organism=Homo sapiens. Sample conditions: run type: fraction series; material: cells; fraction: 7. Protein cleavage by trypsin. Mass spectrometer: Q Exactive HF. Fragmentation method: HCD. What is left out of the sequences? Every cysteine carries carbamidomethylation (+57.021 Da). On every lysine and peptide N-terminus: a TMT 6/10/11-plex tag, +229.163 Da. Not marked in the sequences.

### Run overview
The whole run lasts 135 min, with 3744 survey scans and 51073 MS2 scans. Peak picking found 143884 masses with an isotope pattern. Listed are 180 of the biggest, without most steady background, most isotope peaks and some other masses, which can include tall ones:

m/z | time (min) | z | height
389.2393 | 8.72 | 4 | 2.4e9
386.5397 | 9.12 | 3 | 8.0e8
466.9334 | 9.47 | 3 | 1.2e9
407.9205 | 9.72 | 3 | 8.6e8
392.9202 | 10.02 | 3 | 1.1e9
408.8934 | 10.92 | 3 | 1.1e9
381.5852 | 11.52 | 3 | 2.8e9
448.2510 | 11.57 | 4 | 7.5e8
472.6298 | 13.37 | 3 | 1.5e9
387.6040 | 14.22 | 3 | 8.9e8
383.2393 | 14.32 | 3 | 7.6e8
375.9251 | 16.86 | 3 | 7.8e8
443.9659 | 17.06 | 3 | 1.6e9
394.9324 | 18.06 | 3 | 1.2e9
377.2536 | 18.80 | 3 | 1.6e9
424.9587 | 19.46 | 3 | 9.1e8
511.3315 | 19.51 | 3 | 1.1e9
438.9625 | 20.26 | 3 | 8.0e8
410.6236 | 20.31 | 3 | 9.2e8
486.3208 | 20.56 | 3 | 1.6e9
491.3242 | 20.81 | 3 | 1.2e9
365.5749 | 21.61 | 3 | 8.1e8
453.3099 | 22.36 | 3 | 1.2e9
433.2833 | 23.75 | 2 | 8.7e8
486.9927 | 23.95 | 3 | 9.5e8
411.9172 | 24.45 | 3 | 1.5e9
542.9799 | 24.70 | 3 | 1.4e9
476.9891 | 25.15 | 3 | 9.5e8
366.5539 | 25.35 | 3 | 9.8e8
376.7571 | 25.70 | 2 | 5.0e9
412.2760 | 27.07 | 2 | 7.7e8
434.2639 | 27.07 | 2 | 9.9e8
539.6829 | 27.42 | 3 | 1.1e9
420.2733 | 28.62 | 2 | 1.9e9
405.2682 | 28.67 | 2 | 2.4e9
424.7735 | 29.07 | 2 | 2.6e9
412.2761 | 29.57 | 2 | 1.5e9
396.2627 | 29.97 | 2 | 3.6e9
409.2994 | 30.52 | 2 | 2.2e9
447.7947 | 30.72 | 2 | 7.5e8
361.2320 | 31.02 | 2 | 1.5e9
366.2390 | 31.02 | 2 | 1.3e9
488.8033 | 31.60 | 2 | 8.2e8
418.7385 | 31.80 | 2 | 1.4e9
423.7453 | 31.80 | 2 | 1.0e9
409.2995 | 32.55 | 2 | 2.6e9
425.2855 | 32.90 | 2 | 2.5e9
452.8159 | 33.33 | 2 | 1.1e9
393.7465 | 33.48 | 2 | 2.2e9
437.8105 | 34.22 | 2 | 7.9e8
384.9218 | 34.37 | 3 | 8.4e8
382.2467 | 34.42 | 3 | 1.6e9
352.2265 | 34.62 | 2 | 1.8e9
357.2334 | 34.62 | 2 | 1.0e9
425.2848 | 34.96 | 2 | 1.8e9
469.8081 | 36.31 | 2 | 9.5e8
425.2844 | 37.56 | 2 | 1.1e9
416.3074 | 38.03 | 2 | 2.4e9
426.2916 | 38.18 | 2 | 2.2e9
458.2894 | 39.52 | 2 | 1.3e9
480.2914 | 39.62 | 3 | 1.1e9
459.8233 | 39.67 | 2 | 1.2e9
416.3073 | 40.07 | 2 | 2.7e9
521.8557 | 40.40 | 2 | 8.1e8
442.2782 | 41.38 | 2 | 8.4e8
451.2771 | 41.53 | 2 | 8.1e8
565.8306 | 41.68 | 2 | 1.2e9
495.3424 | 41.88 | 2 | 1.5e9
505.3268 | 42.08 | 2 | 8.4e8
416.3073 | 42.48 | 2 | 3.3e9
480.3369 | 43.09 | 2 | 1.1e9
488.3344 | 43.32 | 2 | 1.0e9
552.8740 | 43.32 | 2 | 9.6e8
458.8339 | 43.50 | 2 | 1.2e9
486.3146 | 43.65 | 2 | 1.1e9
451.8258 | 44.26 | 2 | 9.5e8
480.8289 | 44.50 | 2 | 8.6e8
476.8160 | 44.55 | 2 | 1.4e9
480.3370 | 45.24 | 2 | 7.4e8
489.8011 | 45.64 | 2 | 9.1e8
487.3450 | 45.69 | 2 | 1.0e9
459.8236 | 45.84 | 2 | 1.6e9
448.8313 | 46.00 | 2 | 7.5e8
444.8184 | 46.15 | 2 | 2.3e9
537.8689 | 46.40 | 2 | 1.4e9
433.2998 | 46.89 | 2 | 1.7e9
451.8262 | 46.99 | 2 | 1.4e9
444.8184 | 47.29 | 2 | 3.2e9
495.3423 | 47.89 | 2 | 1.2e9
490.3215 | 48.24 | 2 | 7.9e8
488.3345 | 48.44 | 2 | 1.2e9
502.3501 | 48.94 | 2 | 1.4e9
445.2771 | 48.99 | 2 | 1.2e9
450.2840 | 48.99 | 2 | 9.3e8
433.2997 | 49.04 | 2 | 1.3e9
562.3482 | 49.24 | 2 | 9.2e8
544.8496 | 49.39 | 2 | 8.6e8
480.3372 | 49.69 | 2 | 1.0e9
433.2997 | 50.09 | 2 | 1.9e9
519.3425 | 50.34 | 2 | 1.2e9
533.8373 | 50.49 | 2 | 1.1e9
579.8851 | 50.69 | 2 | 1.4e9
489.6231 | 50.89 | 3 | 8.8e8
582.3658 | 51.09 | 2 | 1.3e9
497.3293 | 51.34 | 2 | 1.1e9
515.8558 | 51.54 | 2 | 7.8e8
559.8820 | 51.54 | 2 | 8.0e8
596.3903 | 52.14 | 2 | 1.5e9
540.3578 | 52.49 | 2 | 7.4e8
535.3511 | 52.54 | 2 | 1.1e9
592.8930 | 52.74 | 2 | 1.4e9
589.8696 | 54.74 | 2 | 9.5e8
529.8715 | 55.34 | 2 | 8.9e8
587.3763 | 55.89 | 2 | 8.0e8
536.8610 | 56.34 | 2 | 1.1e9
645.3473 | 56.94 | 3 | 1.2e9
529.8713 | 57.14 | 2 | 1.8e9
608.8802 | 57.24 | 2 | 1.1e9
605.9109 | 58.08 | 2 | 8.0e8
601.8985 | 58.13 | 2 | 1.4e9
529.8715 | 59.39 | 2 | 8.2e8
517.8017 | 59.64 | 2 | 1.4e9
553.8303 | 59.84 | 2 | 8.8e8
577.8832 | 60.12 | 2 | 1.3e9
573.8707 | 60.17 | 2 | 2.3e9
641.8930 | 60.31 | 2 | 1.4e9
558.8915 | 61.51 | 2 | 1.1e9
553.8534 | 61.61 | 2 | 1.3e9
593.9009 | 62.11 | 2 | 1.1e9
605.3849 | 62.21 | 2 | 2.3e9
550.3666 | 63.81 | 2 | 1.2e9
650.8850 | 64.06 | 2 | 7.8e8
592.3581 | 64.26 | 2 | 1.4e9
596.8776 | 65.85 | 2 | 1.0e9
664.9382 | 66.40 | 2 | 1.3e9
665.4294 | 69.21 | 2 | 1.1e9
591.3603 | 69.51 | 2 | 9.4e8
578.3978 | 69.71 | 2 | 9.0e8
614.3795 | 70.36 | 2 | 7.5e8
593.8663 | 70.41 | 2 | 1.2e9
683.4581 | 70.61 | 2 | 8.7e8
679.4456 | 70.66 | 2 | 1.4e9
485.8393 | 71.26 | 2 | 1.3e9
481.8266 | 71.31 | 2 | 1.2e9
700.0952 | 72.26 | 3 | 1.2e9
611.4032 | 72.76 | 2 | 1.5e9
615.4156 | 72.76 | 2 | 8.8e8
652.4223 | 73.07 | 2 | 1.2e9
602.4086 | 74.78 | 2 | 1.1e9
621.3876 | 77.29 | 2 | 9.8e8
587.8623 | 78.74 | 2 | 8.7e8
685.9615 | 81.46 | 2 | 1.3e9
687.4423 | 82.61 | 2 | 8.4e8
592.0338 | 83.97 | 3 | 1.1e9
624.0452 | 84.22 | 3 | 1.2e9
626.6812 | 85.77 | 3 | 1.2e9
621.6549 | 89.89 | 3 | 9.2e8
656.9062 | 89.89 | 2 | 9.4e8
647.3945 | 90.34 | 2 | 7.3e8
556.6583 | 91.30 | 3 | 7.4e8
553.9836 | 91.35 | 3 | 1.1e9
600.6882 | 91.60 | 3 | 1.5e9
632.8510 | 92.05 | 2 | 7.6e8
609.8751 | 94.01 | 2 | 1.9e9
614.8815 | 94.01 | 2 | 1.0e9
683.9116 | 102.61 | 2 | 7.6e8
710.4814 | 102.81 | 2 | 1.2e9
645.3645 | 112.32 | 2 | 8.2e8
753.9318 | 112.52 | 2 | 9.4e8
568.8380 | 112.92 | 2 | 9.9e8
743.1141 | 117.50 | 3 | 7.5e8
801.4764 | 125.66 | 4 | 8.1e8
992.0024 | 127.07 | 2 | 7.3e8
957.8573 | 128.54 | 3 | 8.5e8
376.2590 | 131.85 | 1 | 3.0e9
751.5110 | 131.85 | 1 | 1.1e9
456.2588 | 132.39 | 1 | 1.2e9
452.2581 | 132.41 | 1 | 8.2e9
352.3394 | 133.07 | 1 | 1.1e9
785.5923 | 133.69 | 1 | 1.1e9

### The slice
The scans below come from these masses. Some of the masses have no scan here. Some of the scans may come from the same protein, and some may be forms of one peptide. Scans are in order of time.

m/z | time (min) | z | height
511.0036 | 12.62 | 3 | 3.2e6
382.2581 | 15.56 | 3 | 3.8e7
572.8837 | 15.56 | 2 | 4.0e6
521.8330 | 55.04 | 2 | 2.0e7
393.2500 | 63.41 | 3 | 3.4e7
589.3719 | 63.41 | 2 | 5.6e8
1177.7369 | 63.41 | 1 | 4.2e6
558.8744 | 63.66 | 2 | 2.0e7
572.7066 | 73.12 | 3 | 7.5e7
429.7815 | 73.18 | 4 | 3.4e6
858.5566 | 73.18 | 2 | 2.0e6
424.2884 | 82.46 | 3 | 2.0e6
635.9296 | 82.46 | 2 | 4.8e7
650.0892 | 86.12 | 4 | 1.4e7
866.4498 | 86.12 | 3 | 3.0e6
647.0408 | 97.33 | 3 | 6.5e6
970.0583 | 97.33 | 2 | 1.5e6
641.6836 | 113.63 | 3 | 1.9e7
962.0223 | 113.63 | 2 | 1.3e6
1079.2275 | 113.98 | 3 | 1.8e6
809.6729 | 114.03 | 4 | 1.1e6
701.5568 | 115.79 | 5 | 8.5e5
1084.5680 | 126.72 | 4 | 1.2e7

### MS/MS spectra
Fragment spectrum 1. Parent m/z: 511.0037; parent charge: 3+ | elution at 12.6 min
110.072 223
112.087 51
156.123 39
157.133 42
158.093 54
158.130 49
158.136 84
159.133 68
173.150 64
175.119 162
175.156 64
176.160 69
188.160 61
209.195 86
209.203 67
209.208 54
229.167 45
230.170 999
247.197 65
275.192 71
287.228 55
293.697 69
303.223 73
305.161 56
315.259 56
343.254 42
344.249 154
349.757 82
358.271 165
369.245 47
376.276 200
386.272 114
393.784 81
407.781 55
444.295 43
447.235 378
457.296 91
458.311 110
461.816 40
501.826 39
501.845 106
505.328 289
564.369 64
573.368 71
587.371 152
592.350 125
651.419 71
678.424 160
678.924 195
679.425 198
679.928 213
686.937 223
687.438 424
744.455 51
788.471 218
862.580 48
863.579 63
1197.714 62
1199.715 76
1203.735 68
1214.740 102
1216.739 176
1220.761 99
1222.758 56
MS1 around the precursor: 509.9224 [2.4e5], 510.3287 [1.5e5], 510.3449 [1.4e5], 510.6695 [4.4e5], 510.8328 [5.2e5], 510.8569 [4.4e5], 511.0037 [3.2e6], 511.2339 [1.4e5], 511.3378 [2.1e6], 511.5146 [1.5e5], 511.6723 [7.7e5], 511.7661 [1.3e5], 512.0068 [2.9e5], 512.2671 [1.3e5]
Identified fragments:
m/z 376.276: y1
m/z 592.350: y3
m/z 788.471: y5
m/z 573.368: y6^2
m/z 386.272: b1
m/z 461.816: b4-NH3^2
m/z 112.087: immonium R-NH3
m/z 230.170: intact tag
Best candidate: RKPVSEK
Estimated confidence: 0.98

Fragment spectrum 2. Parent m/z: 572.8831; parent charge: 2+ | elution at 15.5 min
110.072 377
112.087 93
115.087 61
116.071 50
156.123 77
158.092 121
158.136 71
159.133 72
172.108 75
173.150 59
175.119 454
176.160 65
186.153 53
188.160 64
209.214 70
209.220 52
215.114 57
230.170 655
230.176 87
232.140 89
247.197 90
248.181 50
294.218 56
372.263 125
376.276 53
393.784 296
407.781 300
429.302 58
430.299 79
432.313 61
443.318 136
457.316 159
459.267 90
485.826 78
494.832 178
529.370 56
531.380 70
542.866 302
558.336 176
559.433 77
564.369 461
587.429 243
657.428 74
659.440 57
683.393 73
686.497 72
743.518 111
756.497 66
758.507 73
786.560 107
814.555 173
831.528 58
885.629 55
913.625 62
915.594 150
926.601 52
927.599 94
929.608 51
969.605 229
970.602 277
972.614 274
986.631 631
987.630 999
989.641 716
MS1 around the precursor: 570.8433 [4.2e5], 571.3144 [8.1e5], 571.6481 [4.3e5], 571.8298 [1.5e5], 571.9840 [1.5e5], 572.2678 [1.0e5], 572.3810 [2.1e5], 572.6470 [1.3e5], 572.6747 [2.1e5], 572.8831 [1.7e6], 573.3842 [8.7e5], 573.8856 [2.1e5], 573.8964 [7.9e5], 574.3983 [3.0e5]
Identified fragments:
m/z 175.119: y1
m/z 232.140: y2
m/z 459.267: y5
m/z 558.336: y6
m/z 587.429: b1
m/z 686.497: b2
m/z 743.518: b3
m/z 814.555: b4
m/z 407.781: b4^2
m/z 913.625: b5
m/z 457.316: b5^2
m/z 485.826: b6^2
m/z 158.092: y1-NH3
m/z 215.114: y2-NH3
m/z 559.433: a1
m/z 786.560: a4
m/z 885.629: a5
m/z 564.369: p-NH3^2
m/z 112.087: immonium R-NH3
m/z 230.170: intact tag
Best candidate: KVGAVGR
Estimated confidence: 0.99

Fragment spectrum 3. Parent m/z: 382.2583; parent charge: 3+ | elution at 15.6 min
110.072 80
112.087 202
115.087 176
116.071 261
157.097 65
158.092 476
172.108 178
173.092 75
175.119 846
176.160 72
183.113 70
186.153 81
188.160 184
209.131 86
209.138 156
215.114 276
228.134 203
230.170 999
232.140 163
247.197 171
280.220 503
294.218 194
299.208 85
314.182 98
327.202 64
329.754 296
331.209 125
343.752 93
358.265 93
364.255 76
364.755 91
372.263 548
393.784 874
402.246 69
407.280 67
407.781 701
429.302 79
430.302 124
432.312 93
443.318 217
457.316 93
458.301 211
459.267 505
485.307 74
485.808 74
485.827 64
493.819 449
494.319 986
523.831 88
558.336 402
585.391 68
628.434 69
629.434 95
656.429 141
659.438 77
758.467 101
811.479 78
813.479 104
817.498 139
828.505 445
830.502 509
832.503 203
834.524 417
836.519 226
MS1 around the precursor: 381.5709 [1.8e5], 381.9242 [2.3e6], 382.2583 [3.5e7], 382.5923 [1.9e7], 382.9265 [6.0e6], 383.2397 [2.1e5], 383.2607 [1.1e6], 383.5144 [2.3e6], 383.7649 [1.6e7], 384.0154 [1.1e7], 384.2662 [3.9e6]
The same neutral mass as scan 2, in a different charge state and at about the same time. Shared peaks include scan 2's b4^2, b5^2, b6^2, y1, y2, y5 and y6.
Identified fragments:
m/z 175.119: y1
m/z 232.140: y2
m/z 331.209: y3
m/z 402.246: y4
m/z 459.267: y5
m/z 558.336: y6
m/z 294.218: b1^2
m/z 343.752: b2^2
m/z 372.263: b3^2
m/z 407.781: b4^2
m/z 457.316: b5^2
m/z 485.827: b6^2
m/z 158.092: y1-NH3
m/z 215.114: y2-NH3
m/z 314.182: y3-NH3
m/z 228.134: internal VGA
m/z 327.202: internal VGAV
m/z 112.087: immonium R-NH3
m/z 230.170: intact tag
Best candidate: KVGAVGR
Estimated confidence: 0.99

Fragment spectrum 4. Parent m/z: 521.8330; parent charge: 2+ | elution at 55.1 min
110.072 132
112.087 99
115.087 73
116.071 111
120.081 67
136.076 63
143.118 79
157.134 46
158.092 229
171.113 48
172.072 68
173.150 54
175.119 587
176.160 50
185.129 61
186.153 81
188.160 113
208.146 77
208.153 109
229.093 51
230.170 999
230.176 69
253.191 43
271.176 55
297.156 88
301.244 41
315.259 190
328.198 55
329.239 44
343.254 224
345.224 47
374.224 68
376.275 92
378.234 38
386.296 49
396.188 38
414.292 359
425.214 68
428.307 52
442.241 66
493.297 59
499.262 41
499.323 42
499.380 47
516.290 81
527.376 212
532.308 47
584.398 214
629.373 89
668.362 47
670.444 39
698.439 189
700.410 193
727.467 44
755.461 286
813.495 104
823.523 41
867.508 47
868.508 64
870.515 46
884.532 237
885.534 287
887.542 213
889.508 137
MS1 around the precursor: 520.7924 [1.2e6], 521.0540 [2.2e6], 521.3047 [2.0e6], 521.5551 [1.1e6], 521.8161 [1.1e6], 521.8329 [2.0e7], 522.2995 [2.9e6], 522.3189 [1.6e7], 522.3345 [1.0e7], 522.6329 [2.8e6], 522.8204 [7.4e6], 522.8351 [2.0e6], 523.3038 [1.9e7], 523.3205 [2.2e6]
Identified fragments:
m/z 175.119: y1
m/z 345.224: y3
m/z 516.290: y5
m/z 629.373: y6
m/z 700.410: y7
m/z 343.254: b1
m/z 414.292: b2
m/z 527.376: b3
m/z 584.398: b4
m/z 698.439: b5
m/z 755.461: b6
m/z 158.092: y1-NH3
m/z 271.176: y2-NH3
m/z 328.198: y3-NH3
m/z 442.241: y4-NH3
m/z 499.262: y5-NH3
m/z 315.259: a1
m/z 386.296: a2
m/z 499.380: a3
m/z 670.444: a5
m/z 727.467: a6
m/z 143.118: internal LG-CO
m/z 157.134: internal AL-CO
m/z 171.113: internal LG
m/z 172.072: internal GN
m/z 185.129: internal AL
m/z 229.093: internal GNG
m/z 112.087: immonium R-NH3
m/z 230.170: intact tag
Best candidate: LALGNGLR
Estimated confidence: 0.95

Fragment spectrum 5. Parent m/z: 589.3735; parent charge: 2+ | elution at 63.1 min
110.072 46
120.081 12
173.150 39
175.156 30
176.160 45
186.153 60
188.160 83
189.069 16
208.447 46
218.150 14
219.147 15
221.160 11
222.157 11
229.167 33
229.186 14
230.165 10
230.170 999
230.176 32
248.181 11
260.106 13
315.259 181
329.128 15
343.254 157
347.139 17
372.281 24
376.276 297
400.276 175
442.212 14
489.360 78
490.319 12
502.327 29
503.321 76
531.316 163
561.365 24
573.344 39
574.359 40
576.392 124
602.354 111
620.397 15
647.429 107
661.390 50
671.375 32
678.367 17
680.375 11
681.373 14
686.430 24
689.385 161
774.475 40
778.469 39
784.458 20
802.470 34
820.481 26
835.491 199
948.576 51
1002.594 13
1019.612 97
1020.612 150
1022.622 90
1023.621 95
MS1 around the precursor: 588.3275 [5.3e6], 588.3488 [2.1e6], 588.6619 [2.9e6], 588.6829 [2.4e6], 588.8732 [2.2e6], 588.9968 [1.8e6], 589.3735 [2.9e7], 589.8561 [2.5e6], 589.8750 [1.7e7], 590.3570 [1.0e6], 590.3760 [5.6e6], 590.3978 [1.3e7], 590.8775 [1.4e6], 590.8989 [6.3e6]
Identified fragments:
m/z 376.276: y1
m/z 489.360: y2
m/z 576.392: y3
m/z 647.429: y4
m/z 778.469: y5
m/z 835.491: y6
m/z 343.254: b1
m/z 400.276: b2
m/z 531.316: b3
m/z 602.354: b4
m/z 689.385: b5
m/z 802.470: b6
m/z 671.375: b5-H2O
m/z 784.458: b6-H2O
m/z 315.259: a1
m/z 372.281: a2
m/z 503.321: a3
m/z 574.359: a4
m/z 661.390: a5
m/z 774.475: a6
m/z 189.069: internal GM
m/z 260.106: internal GMA
m/z 347.139: internal GMAS
m/z 230.170: intact tag
Best candidate: IGMASIK
Estimated confidence: 0.99

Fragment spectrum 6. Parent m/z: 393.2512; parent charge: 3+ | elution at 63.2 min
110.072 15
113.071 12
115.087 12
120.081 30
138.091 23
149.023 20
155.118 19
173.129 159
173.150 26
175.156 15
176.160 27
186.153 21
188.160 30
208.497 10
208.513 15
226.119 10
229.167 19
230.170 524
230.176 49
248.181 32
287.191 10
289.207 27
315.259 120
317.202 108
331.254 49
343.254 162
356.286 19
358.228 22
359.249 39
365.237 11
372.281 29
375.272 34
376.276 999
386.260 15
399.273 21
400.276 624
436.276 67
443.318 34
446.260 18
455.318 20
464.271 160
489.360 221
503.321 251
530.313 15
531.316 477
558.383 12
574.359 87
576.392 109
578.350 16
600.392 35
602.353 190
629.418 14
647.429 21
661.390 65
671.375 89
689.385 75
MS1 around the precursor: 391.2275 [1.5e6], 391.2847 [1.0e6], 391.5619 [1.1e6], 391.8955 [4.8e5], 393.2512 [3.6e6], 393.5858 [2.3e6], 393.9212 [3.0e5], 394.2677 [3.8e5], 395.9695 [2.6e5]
The same neutral mass as scan 5, in a different charge state and at about the same time. Shared peaks include scan 5's b2, b3, b4, b5, y1, y2, y3 and y4.
Identified fragments:
m/z 376.276: y1
m/z 489.360: y2
m/z 576.392: y3
m/z 647.429: y4
m/z 343.254: b1
m/z 400.276: b2
m/z 531.316: b3
m/z 602.353: b4
m/z 689.385: b5
m/z 359.249: y1-NH3
m/z 558.383: y3-H2O
m/z 629.418: y4-H2O
m/z 671.375: b5-H2O
m/z 315.259: a1
m/z 372.281: a2
m/z 503.321: a3
m/z 574.359: a4
m/z 661.390: a5
m/z 230.170: intact tag
Best candidate: IGMASIK
Estimated confidence: 0.99

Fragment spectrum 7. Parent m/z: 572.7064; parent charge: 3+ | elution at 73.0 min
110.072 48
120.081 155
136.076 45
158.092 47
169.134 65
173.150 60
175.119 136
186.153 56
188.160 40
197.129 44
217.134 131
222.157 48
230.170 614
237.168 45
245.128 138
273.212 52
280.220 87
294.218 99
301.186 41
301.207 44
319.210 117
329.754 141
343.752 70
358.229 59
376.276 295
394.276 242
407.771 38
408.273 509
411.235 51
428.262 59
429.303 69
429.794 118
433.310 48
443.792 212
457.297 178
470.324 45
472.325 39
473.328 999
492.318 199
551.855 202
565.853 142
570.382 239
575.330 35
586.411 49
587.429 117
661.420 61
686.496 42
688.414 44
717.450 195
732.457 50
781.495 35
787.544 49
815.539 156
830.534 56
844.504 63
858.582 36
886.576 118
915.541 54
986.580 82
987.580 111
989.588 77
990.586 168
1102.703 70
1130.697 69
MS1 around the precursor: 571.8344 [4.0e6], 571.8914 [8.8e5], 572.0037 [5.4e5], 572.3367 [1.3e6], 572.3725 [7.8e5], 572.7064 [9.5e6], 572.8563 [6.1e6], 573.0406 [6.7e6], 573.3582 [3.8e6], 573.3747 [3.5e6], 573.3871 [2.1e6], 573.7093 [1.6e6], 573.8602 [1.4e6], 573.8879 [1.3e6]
Identified fragments:
m/z 376.276: y1
m/z 473.328: y2
m/z 237.168: y2^2
m/z 586.411: y3
m/z 830.534: y5
m/z 587.429: b1
m/z 294.218: b1^2
m/z 686.496: b2
m/z 343.752: b2^2
m/z 815.539: b3
m/z 408.273: b3^2
m/z 886.576: b4
m/z 443.792: b4^2
m/z 492.318: b5^2
m/z 1130.697: b6
m/z 565.853: b6^2
m/z 787.544: a3
m/z 858.582: a4
m/z 1102.703: a6
m/z 217.134: internal PF-CO
m/z 245.128: internal PF
m/z 120.081: immonium F
m/z 230.170: intact tag
Best candidate: KVEAPFIPK
Estimated confidence: 0.99

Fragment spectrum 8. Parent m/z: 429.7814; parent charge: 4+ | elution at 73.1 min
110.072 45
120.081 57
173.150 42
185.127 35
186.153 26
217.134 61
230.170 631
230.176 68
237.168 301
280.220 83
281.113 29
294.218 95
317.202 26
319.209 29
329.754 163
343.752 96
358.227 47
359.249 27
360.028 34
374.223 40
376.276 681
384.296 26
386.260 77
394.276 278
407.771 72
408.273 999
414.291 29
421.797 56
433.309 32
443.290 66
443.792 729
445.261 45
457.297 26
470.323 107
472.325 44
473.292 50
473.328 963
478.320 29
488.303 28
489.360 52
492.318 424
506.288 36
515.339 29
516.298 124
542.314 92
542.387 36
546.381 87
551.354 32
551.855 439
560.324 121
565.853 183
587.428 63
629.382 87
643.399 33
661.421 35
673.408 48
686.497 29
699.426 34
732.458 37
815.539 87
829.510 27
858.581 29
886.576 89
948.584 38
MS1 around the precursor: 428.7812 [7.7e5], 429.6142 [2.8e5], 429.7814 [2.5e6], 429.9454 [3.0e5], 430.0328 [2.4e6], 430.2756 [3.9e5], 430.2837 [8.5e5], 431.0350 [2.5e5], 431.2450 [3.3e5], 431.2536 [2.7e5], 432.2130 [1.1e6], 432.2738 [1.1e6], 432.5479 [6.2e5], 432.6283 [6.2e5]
Same neutral mass as scan 7, at another charge and at about the same time. The peaks in common include that scan's b3^2, b4, b4^2, b5^2, b6^2, y1, y2 and y2^2.
Identified fragments:
m/z 376.276: y1
m/z 473.328: y2
m/z 237.168: y2^2
m/z 587.428: b1
m/z 294.218: b1^2
m/z 686.497: b2
m/z 343.752: b2^2
m/z 815.539: b3
m/z 408.273: b3^2
m/z 886.576: b4
m/z 443.792: b4^2
m/z 492.318: b5^2
m/z 565.853: b6^2
m/z 359.249: y1-NH3
m/z 858.581: a4
m/z 120.081: immonium F
m/z 230.170: intact tag
Best candidate: KVEAPFIPK
Estimated confidence: 0.99

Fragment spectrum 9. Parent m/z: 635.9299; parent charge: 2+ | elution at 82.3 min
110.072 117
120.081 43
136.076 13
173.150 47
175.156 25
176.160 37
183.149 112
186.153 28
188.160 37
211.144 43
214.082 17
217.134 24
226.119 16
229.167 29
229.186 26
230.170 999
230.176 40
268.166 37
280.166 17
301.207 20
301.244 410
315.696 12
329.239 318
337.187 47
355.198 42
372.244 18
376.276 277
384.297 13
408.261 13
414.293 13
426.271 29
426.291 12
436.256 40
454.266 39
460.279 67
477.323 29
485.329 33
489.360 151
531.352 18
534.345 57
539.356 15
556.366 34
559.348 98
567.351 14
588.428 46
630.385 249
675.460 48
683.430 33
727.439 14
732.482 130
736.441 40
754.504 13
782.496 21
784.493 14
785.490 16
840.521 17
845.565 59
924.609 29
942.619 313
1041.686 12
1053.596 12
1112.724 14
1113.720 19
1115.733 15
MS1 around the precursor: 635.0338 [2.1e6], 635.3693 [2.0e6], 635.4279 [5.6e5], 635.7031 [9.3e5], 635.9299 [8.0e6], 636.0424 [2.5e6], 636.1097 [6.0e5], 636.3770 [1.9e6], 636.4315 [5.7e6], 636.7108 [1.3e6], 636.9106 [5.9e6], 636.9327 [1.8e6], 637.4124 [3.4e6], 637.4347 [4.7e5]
Identified fragments:
m/z 376.276: y1
m/z 489.360: y2
m/z 588.428: y3
m/z 675.460: y4
m/z 732.482: y5
m/z 845.565: y6
m/z 942.619: y7
m/z 329.239: b1
m/z 426.291: b2
m/z 683.430: b5
m/z 782.496: b6
m/z 924.609: y7-H2O
m/z 301.244: a1
m/z 754.504: a6
m/z 268.166: internal PLG
m/z 355.198: internal PLGS
m/z 454.266: internal PLGSV
m/z 567.351: internal PLGSVI
m/z 230.170: intact tag
Best candidate: VPLGSVIK
Estimated confidence: 0.99

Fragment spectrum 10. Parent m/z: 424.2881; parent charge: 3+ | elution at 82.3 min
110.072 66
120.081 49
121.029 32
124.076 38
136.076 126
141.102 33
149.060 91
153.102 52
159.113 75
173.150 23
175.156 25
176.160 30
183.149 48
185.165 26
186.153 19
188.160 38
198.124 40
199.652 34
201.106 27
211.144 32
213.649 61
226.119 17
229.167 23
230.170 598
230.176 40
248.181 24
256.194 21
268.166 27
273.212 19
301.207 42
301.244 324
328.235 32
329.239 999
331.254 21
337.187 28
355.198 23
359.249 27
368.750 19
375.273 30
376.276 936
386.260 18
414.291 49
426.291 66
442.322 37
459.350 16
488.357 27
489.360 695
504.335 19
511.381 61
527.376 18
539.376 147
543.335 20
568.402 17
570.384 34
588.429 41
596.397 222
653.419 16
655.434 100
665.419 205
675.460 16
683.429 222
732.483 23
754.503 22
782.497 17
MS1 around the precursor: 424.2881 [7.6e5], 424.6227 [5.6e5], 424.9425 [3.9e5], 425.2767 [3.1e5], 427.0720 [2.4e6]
Same neutral mass as scan 9, in a different charge state and at about the same time. The peaks in common include that scan's b2, b5, b6, y1, y2, y3, y4 and y5.
Identified fragments:
m/z 376.276: y1
m/z 489.360: y2
m/z 588.429: y3
m/z 675.460: y4
m/z 732.483: y5
m/z 329.239: b1
m/z 426.291: b2
m/z 539.376: b3
m/z 596.397: b4
m/z 683.429: b5
m/z 782.497: b6
m/z 359.249: y1-NH3
m/z 665.419: b5-H2O
m/z 301.244: a1
m/z 511.381: a3
m/z 568.402: a4
m/z 655.434: a5
m/z 754.503: a6
m/z 183.149: internal PL-CO
m/z 211.144: internal PL
m/z 268.166: internal PLG
m/z 355.198: internal PLGS
m/z 230.170: intact tag
Best candidate: VPLGSVIK
Estimated confidence: 0.99

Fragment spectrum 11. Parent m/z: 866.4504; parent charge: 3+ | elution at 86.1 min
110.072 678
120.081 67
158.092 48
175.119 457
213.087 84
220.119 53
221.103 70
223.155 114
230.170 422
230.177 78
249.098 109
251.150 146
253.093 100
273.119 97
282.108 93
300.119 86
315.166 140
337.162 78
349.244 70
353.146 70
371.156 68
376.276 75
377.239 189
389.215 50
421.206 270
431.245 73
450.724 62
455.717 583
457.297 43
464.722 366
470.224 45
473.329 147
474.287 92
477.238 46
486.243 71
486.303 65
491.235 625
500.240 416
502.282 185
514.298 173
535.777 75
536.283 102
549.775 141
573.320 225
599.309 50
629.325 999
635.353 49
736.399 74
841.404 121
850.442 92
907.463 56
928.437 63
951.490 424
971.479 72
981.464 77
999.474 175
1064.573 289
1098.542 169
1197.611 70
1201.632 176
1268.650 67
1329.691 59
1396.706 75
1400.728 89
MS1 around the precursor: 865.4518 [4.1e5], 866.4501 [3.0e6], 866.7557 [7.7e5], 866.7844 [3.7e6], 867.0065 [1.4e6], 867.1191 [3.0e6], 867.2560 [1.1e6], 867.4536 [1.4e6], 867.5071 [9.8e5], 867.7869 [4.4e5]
Identified fragments:
m/z 175.119: y1
m/z 389.215: y3
m/z 536.283: y4
m/z 635.353: y5
m/z 736.399: y6
m/z 850.442: y7
m/z 951.490: y8
m/z 1064.573: y9
m/z 1201.632: y10
m/z 1329.691: y11
m/z 1400.728: y12
m/z 377.239: b1
m/z 514.298: b2
m/z 629.325: b3
m/z 315.166: b3^2
m/z 841.404: b5
m/z 421.206: b5^2
m/z 928.437: b6
m/z 464.722: b6^2
m/z 999.474: b7
m/z 500.240: b7^2
m/z 1098.542: b8
m/z 549.775: b8^2
m/z 1197.611: b9
m/z 599.309: b9^2
m/z 1268.650: b10
m/z 1396.706: b11
m/z 158.092: y1-NH3
m/z 273.119: y2-NH3
m/z 455.717: b6-H2O^2
m/z 981.464: b7-H2O
m/z 491.235: b7-H2O^2
m/z 349.244: a1
m/z 486.303: a2
m/z 971.479: a7
m/z 213.087: internal DP
m/z 223.155: internal HL-CO
m/z 251.150: internal HL
m/z 253.093: internal HD
m/z 282.108: internal PDS-H2O
m/z 300.119: internal PDS
m/z 337.162: internal AQH
m/z 371.156: internal PDSA
m/z 470.224: internal PDSAV
m/z 110.072: immonium H
m/z 120.081: immonium F
m/z 230.170: intact tag
Best candidate: FHDPDSAVVAQHLTNTVFVDR
Estimated confidence: 0.99

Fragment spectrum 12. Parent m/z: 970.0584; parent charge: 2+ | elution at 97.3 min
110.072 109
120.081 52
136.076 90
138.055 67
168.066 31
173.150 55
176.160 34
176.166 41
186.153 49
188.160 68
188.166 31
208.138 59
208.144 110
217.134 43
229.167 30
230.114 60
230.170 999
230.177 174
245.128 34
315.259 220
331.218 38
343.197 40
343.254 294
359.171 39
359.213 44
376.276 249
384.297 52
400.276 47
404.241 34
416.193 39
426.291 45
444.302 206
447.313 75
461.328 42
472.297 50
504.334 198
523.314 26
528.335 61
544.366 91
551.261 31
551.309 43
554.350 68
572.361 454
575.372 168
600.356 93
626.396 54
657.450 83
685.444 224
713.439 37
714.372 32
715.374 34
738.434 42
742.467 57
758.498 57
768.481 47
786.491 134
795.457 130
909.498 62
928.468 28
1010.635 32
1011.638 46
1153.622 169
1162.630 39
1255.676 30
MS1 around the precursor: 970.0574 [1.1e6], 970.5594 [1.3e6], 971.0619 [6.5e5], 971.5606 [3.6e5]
Identified fragments:
m/z 376.276: y1
m/z 447.313: y2
m/z 504.334: y3
m/z 575.372: y4
m/z 738.434: y5
m/z 795.457: y6
m/z 909.498: y7
m/z 1153.622: y9
m/z 343.254: b1
m/z 444.302: b2
m/z 572.361: b3
m/z 685.444: b4
m/z 786.491: b5
m/z 426.291: b2-H2O
m/z 554.350: b3-H2O
m/z 768.481: b5-H2O
m/z 315.259: a1
m/z 544.366: a3
m/z 657.450: a4
m/z 758.498: a5
m/z 217.134: internal PF-CO
m/z 230.114: internal TQ
m/z 245.128: internal PF
m/z 343.197: internal TQL
m/z 359.171: internal PFN
m/z 416.193: internal PFNG
m/z 120.081: immonium F
m/z 136.076: immonium Y
m/z 230.170: intact tag
Best candidate: ITQLTPFNGYAGAK
Estimated confidence: 0.99

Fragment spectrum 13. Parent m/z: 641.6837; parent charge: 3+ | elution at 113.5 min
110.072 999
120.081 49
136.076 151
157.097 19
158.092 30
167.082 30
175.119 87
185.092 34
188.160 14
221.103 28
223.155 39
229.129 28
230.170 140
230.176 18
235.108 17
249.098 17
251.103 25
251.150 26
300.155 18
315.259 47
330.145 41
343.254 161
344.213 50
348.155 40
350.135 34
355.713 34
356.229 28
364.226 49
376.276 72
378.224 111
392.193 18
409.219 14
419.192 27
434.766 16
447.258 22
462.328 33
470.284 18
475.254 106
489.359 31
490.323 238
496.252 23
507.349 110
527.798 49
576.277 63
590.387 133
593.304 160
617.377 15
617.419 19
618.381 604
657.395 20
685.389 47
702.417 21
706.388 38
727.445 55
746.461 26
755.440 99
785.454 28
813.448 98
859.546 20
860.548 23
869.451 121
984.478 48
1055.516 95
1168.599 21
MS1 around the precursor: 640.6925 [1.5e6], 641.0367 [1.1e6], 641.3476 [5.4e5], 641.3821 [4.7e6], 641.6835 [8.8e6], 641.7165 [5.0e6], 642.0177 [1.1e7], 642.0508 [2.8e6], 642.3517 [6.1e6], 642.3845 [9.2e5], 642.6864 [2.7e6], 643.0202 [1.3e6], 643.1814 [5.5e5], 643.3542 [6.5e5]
Identified fragments:
m/z 175.119: y1
m/z 409.219: y3
m/z 496.252: y4
m/z 593.304: y5
m/z 706.388: y6
m/z 869.451: y7
m/z 984.478: y8
m/z 1055.516: y9
m/z 1168.599: y10
m/z 343.254: b1
m/z 490.323: b2
m/z 618.381: b3
m/z 755.440: b4
m/z 378.224: b4^2
m/z 434.766: b5^2
m/z 470.284: b6^2
m/z 527.798: b7^2
m/z 158.092: y1-NH3
m/z 229.129: y2-NH3
m/z 392.193: y3-NH3
m/z 576.277: y5-NH3
m/z 315.259: a1
m/z 462.328: a2
m/z 590.387: a3
m/z 727.445: a4
m/z 157.097: internal PS-CO
m/z 167.082: internal PS-H2O
m/z 185.092: internal PS
m/z 223.155: internal HI-CO
m/z 235.108: internal YA
m/z 251.103: internal SY
m/z 251.150: internal HI
m/z 300.155: internal IAD
m/z 330.145: internal PSY-H2O
m/z 348.155: internal PSY
m/z 350.135: internal ADY
m/z 419.192: internal PSYA
m/z 110.072: immonium H
m/z 120.081: immonium F
m/z 136.076: immonium Y
m/z 230.170: intact tag
Best candidate: LFQHIADYLPSYAR
Estimated confidence: 0.99

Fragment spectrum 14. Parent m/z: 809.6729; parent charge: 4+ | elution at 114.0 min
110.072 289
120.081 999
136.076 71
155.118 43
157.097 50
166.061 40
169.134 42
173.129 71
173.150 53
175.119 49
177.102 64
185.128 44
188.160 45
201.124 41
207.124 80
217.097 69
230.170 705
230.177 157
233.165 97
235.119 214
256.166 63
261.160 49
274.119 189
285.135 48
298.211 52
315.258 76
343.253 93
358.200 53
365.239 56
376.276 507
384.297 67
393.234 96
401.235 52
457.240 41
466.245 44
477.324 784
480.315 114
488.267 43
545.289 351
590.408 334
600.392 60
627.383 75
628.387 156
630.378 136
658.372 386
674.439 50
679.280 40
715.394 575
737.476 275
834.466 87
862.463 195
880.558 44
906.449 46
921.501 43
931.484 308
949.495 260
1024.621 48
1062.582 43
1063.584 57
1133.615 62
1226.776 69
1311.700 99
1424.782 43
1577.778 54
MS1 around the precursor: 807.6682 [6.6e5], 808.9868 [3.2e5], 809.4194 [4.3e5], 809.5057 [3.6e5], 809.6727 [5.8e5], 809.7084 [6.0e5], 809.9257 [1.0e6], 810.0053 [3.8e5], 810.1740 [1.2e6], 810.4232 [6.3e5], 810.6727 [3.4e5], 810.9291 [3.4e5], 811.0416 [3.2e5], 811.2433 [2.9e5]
Identified fragments:
m/z 376.276: y1
m/z 477.324: y2
m/z 590.408: y3
m/z 737.476: y4
m/z 1024.621: y7
m/z 1311.700: y10
m/z 1424.782: y11
m/z 401.235: b2
m/z 488.267: b3
m/z 545.289: b4
m/z 658.372: b5
m/z 715.394: b6
m/z 862.463: b7
m/z 949.495: b8
m/z 1062.582: b9
m/z 1133.615: b10
m/z 1577.778: b15
m/z 906.449: b17^2
m/z 931.484: b8-H2O
m/z 630.378: a5
m/z 834.466: a7
m/z 921.501: a8
m/z 173.129: internal SI-CO
m/z 185.128: internal IA
m/z 201.124: internal SI
m/z 207.124: internal PH-CO
m/z 233.165: internal IF-CO
m/z 235.119: internal PH
m/z 261.160: internal IF
m/z 110.072: immonium H
m/z 120.081: immonium F
m/z 230.170: intact tag
Best candidate: GNSGLGFSIAGGTDNPHIGDDSSIFITK
Estimated confidence: 0.99

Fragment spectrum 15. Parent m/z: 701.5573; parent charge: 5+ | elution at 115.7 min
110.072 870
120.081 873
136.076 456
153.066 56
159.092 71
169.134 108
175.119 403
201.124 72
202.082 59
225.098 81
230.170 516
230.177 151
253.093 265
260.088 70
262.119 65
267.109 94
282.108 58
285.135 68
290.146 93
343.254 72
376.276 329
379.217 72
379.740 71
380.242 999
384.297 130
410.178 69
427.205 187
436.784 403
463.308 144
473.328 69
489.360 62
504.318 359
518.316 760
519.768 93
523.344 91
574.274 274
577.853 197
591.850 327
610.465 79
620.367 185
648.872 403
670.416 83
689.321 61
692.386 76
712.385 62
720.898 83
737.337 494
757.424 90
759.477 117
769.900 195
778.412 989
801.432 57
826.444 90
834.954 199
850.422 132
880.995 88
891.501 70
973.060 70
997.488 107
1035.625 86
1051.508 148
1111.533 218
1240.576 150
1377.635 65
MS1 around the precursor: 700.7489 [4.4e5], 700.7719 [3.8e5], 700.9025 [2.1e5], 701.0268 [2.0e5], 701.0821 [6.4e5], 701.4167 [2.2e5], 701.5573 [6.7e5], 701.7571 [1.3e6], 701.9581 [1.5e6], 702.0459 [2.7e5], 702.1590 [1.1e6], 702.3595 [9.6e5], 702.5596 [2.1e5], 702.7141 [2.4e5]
Identified fragments:
m/z 175.119: y1
m/z 290.146: y2
m/z 427.205: y3
m/z 574.274: y4
m/z 737.337: y5
m/z 850.422: y6
m/z 997.488: y7
m/z 1111.533: y8
m/z 1240.576: y9
m/z 1377.635: y10
m/z 689.321: y10^2
m/z 759.477: b3
m/z 380.242: b3^2
m/z 436.784: b4^2
m/z 1035.625: b5
m/z 518.316: b5^2
m/z 591.850: b6^2
m/z 648.872: b7^2
m/z 692.386: b8^2
m/z 720.898: b9^2
m/z 778.412: b10^2
m/z 834.954: b11^2
m/z 891.501: b12^2
m/z 410.178: y3-NH3
m/z 712.385: b9-NH3^2
m/z 769.900: b10-NH3^2
m/z 826.444: b11-NH3^2
m/z 202.082: internal NS
m/z 225.098: internal DH-CO
m/z 253.093: internal DH
m/z 260.088: internal SGD
m/z 262.119: internal FN
m/z 267.109: internal HE
m/z 285.135: internal FH
m/z 110.072: immonium H
m/z 120.081: immonium F
m/z 136.076: immonium Y
m/z 230.170: intact tag
Best candidate: KGDLYFNSGDLLMVDHENFIYFHDR
Estimated confidence: 0.99

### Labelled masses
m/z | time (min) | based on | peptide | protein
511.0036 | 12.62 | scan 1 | RKPVSEK | DLG1
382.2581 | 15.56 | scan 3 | KVGAVGR | SLC27A2
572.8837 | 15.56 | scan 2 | KVGAVGR | SLC27A2
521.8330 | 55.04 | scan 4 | LALGNGLR | SLC27A2 (or a close relative)
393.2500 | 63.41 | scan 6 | IGMASIK | SLC27A2
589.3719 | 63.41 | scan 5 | IGMASIK | SLC27A2
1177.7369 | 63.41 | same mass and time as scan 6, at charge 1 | IGMASIK | SLC27A2
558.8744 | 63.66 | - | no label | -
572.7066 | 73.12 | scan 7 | KVEAPFIPK | PRKACA (or a close relative)
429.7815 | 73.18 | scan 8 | KVEAPFIPK | PRKACA (or a close relative)
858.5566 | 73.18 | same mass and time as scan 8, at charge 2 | KVEAPFIPK | PRKACA (or a close relative)
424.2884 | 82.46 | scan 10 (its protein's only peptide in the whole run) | VPLGSVIK | MAOB (rests on one peptide)
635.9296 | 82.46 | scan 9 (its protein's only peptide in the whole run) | VPLGSVIK | MAOB (rests on one peptide)
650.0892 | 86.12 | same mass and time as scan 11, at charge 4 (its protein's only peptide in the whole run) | FHDPDSAVVAQHLTNTVFVDR | SRSF11 (rests on one peptide)
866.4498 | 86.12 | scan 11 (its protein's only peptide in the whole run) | FHDPDSAVVAQHLTNTVFVDR | SRSF11 (rests on one peptide)
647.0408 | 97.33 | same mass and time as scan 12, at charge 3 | ITQLTPFNGYAGAK | SLC27A2
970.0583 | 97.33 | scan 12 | ITQLTPFNGYAGAK | SLC27A2
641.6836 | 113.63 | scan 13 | LFQHIADYLPSYAR | SLC27A2
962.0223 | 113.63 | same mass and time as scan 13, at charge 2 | LFQHIADYLPSYAR | SLC27A2
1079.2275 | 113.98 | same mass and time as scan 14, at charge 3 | GNSGLGFSIAGGTDNPHIGDDSSIFITK | DLG1
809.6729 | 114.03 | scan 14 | GNSGLGFSIAGGTDNPHIGDDSSIFITK | DLG1
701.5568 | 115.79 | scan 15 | KGDLYFNSGDLLMVDHENFIYFHDR | SLC27A2
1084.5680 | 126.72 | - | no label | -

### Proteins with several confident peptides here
- Scans 1 and 14: 2 peptides of Disks large homolog 1 (DLG1, Q12959). These scans cover residues 230-257 and 310-316 of its 904 residues.
- Scans 2, 3, 4, 5, 6, 12, 13 and 15: 6 peptides of Long-chain fatty acid transport protein 2 (SLC27A2, O14975). These scans cover residues 335-342, 377-383, 429-442, 456-480, 524-530 and 542-555 of its 620 residues. 1 of the peptides could also come from a close relative.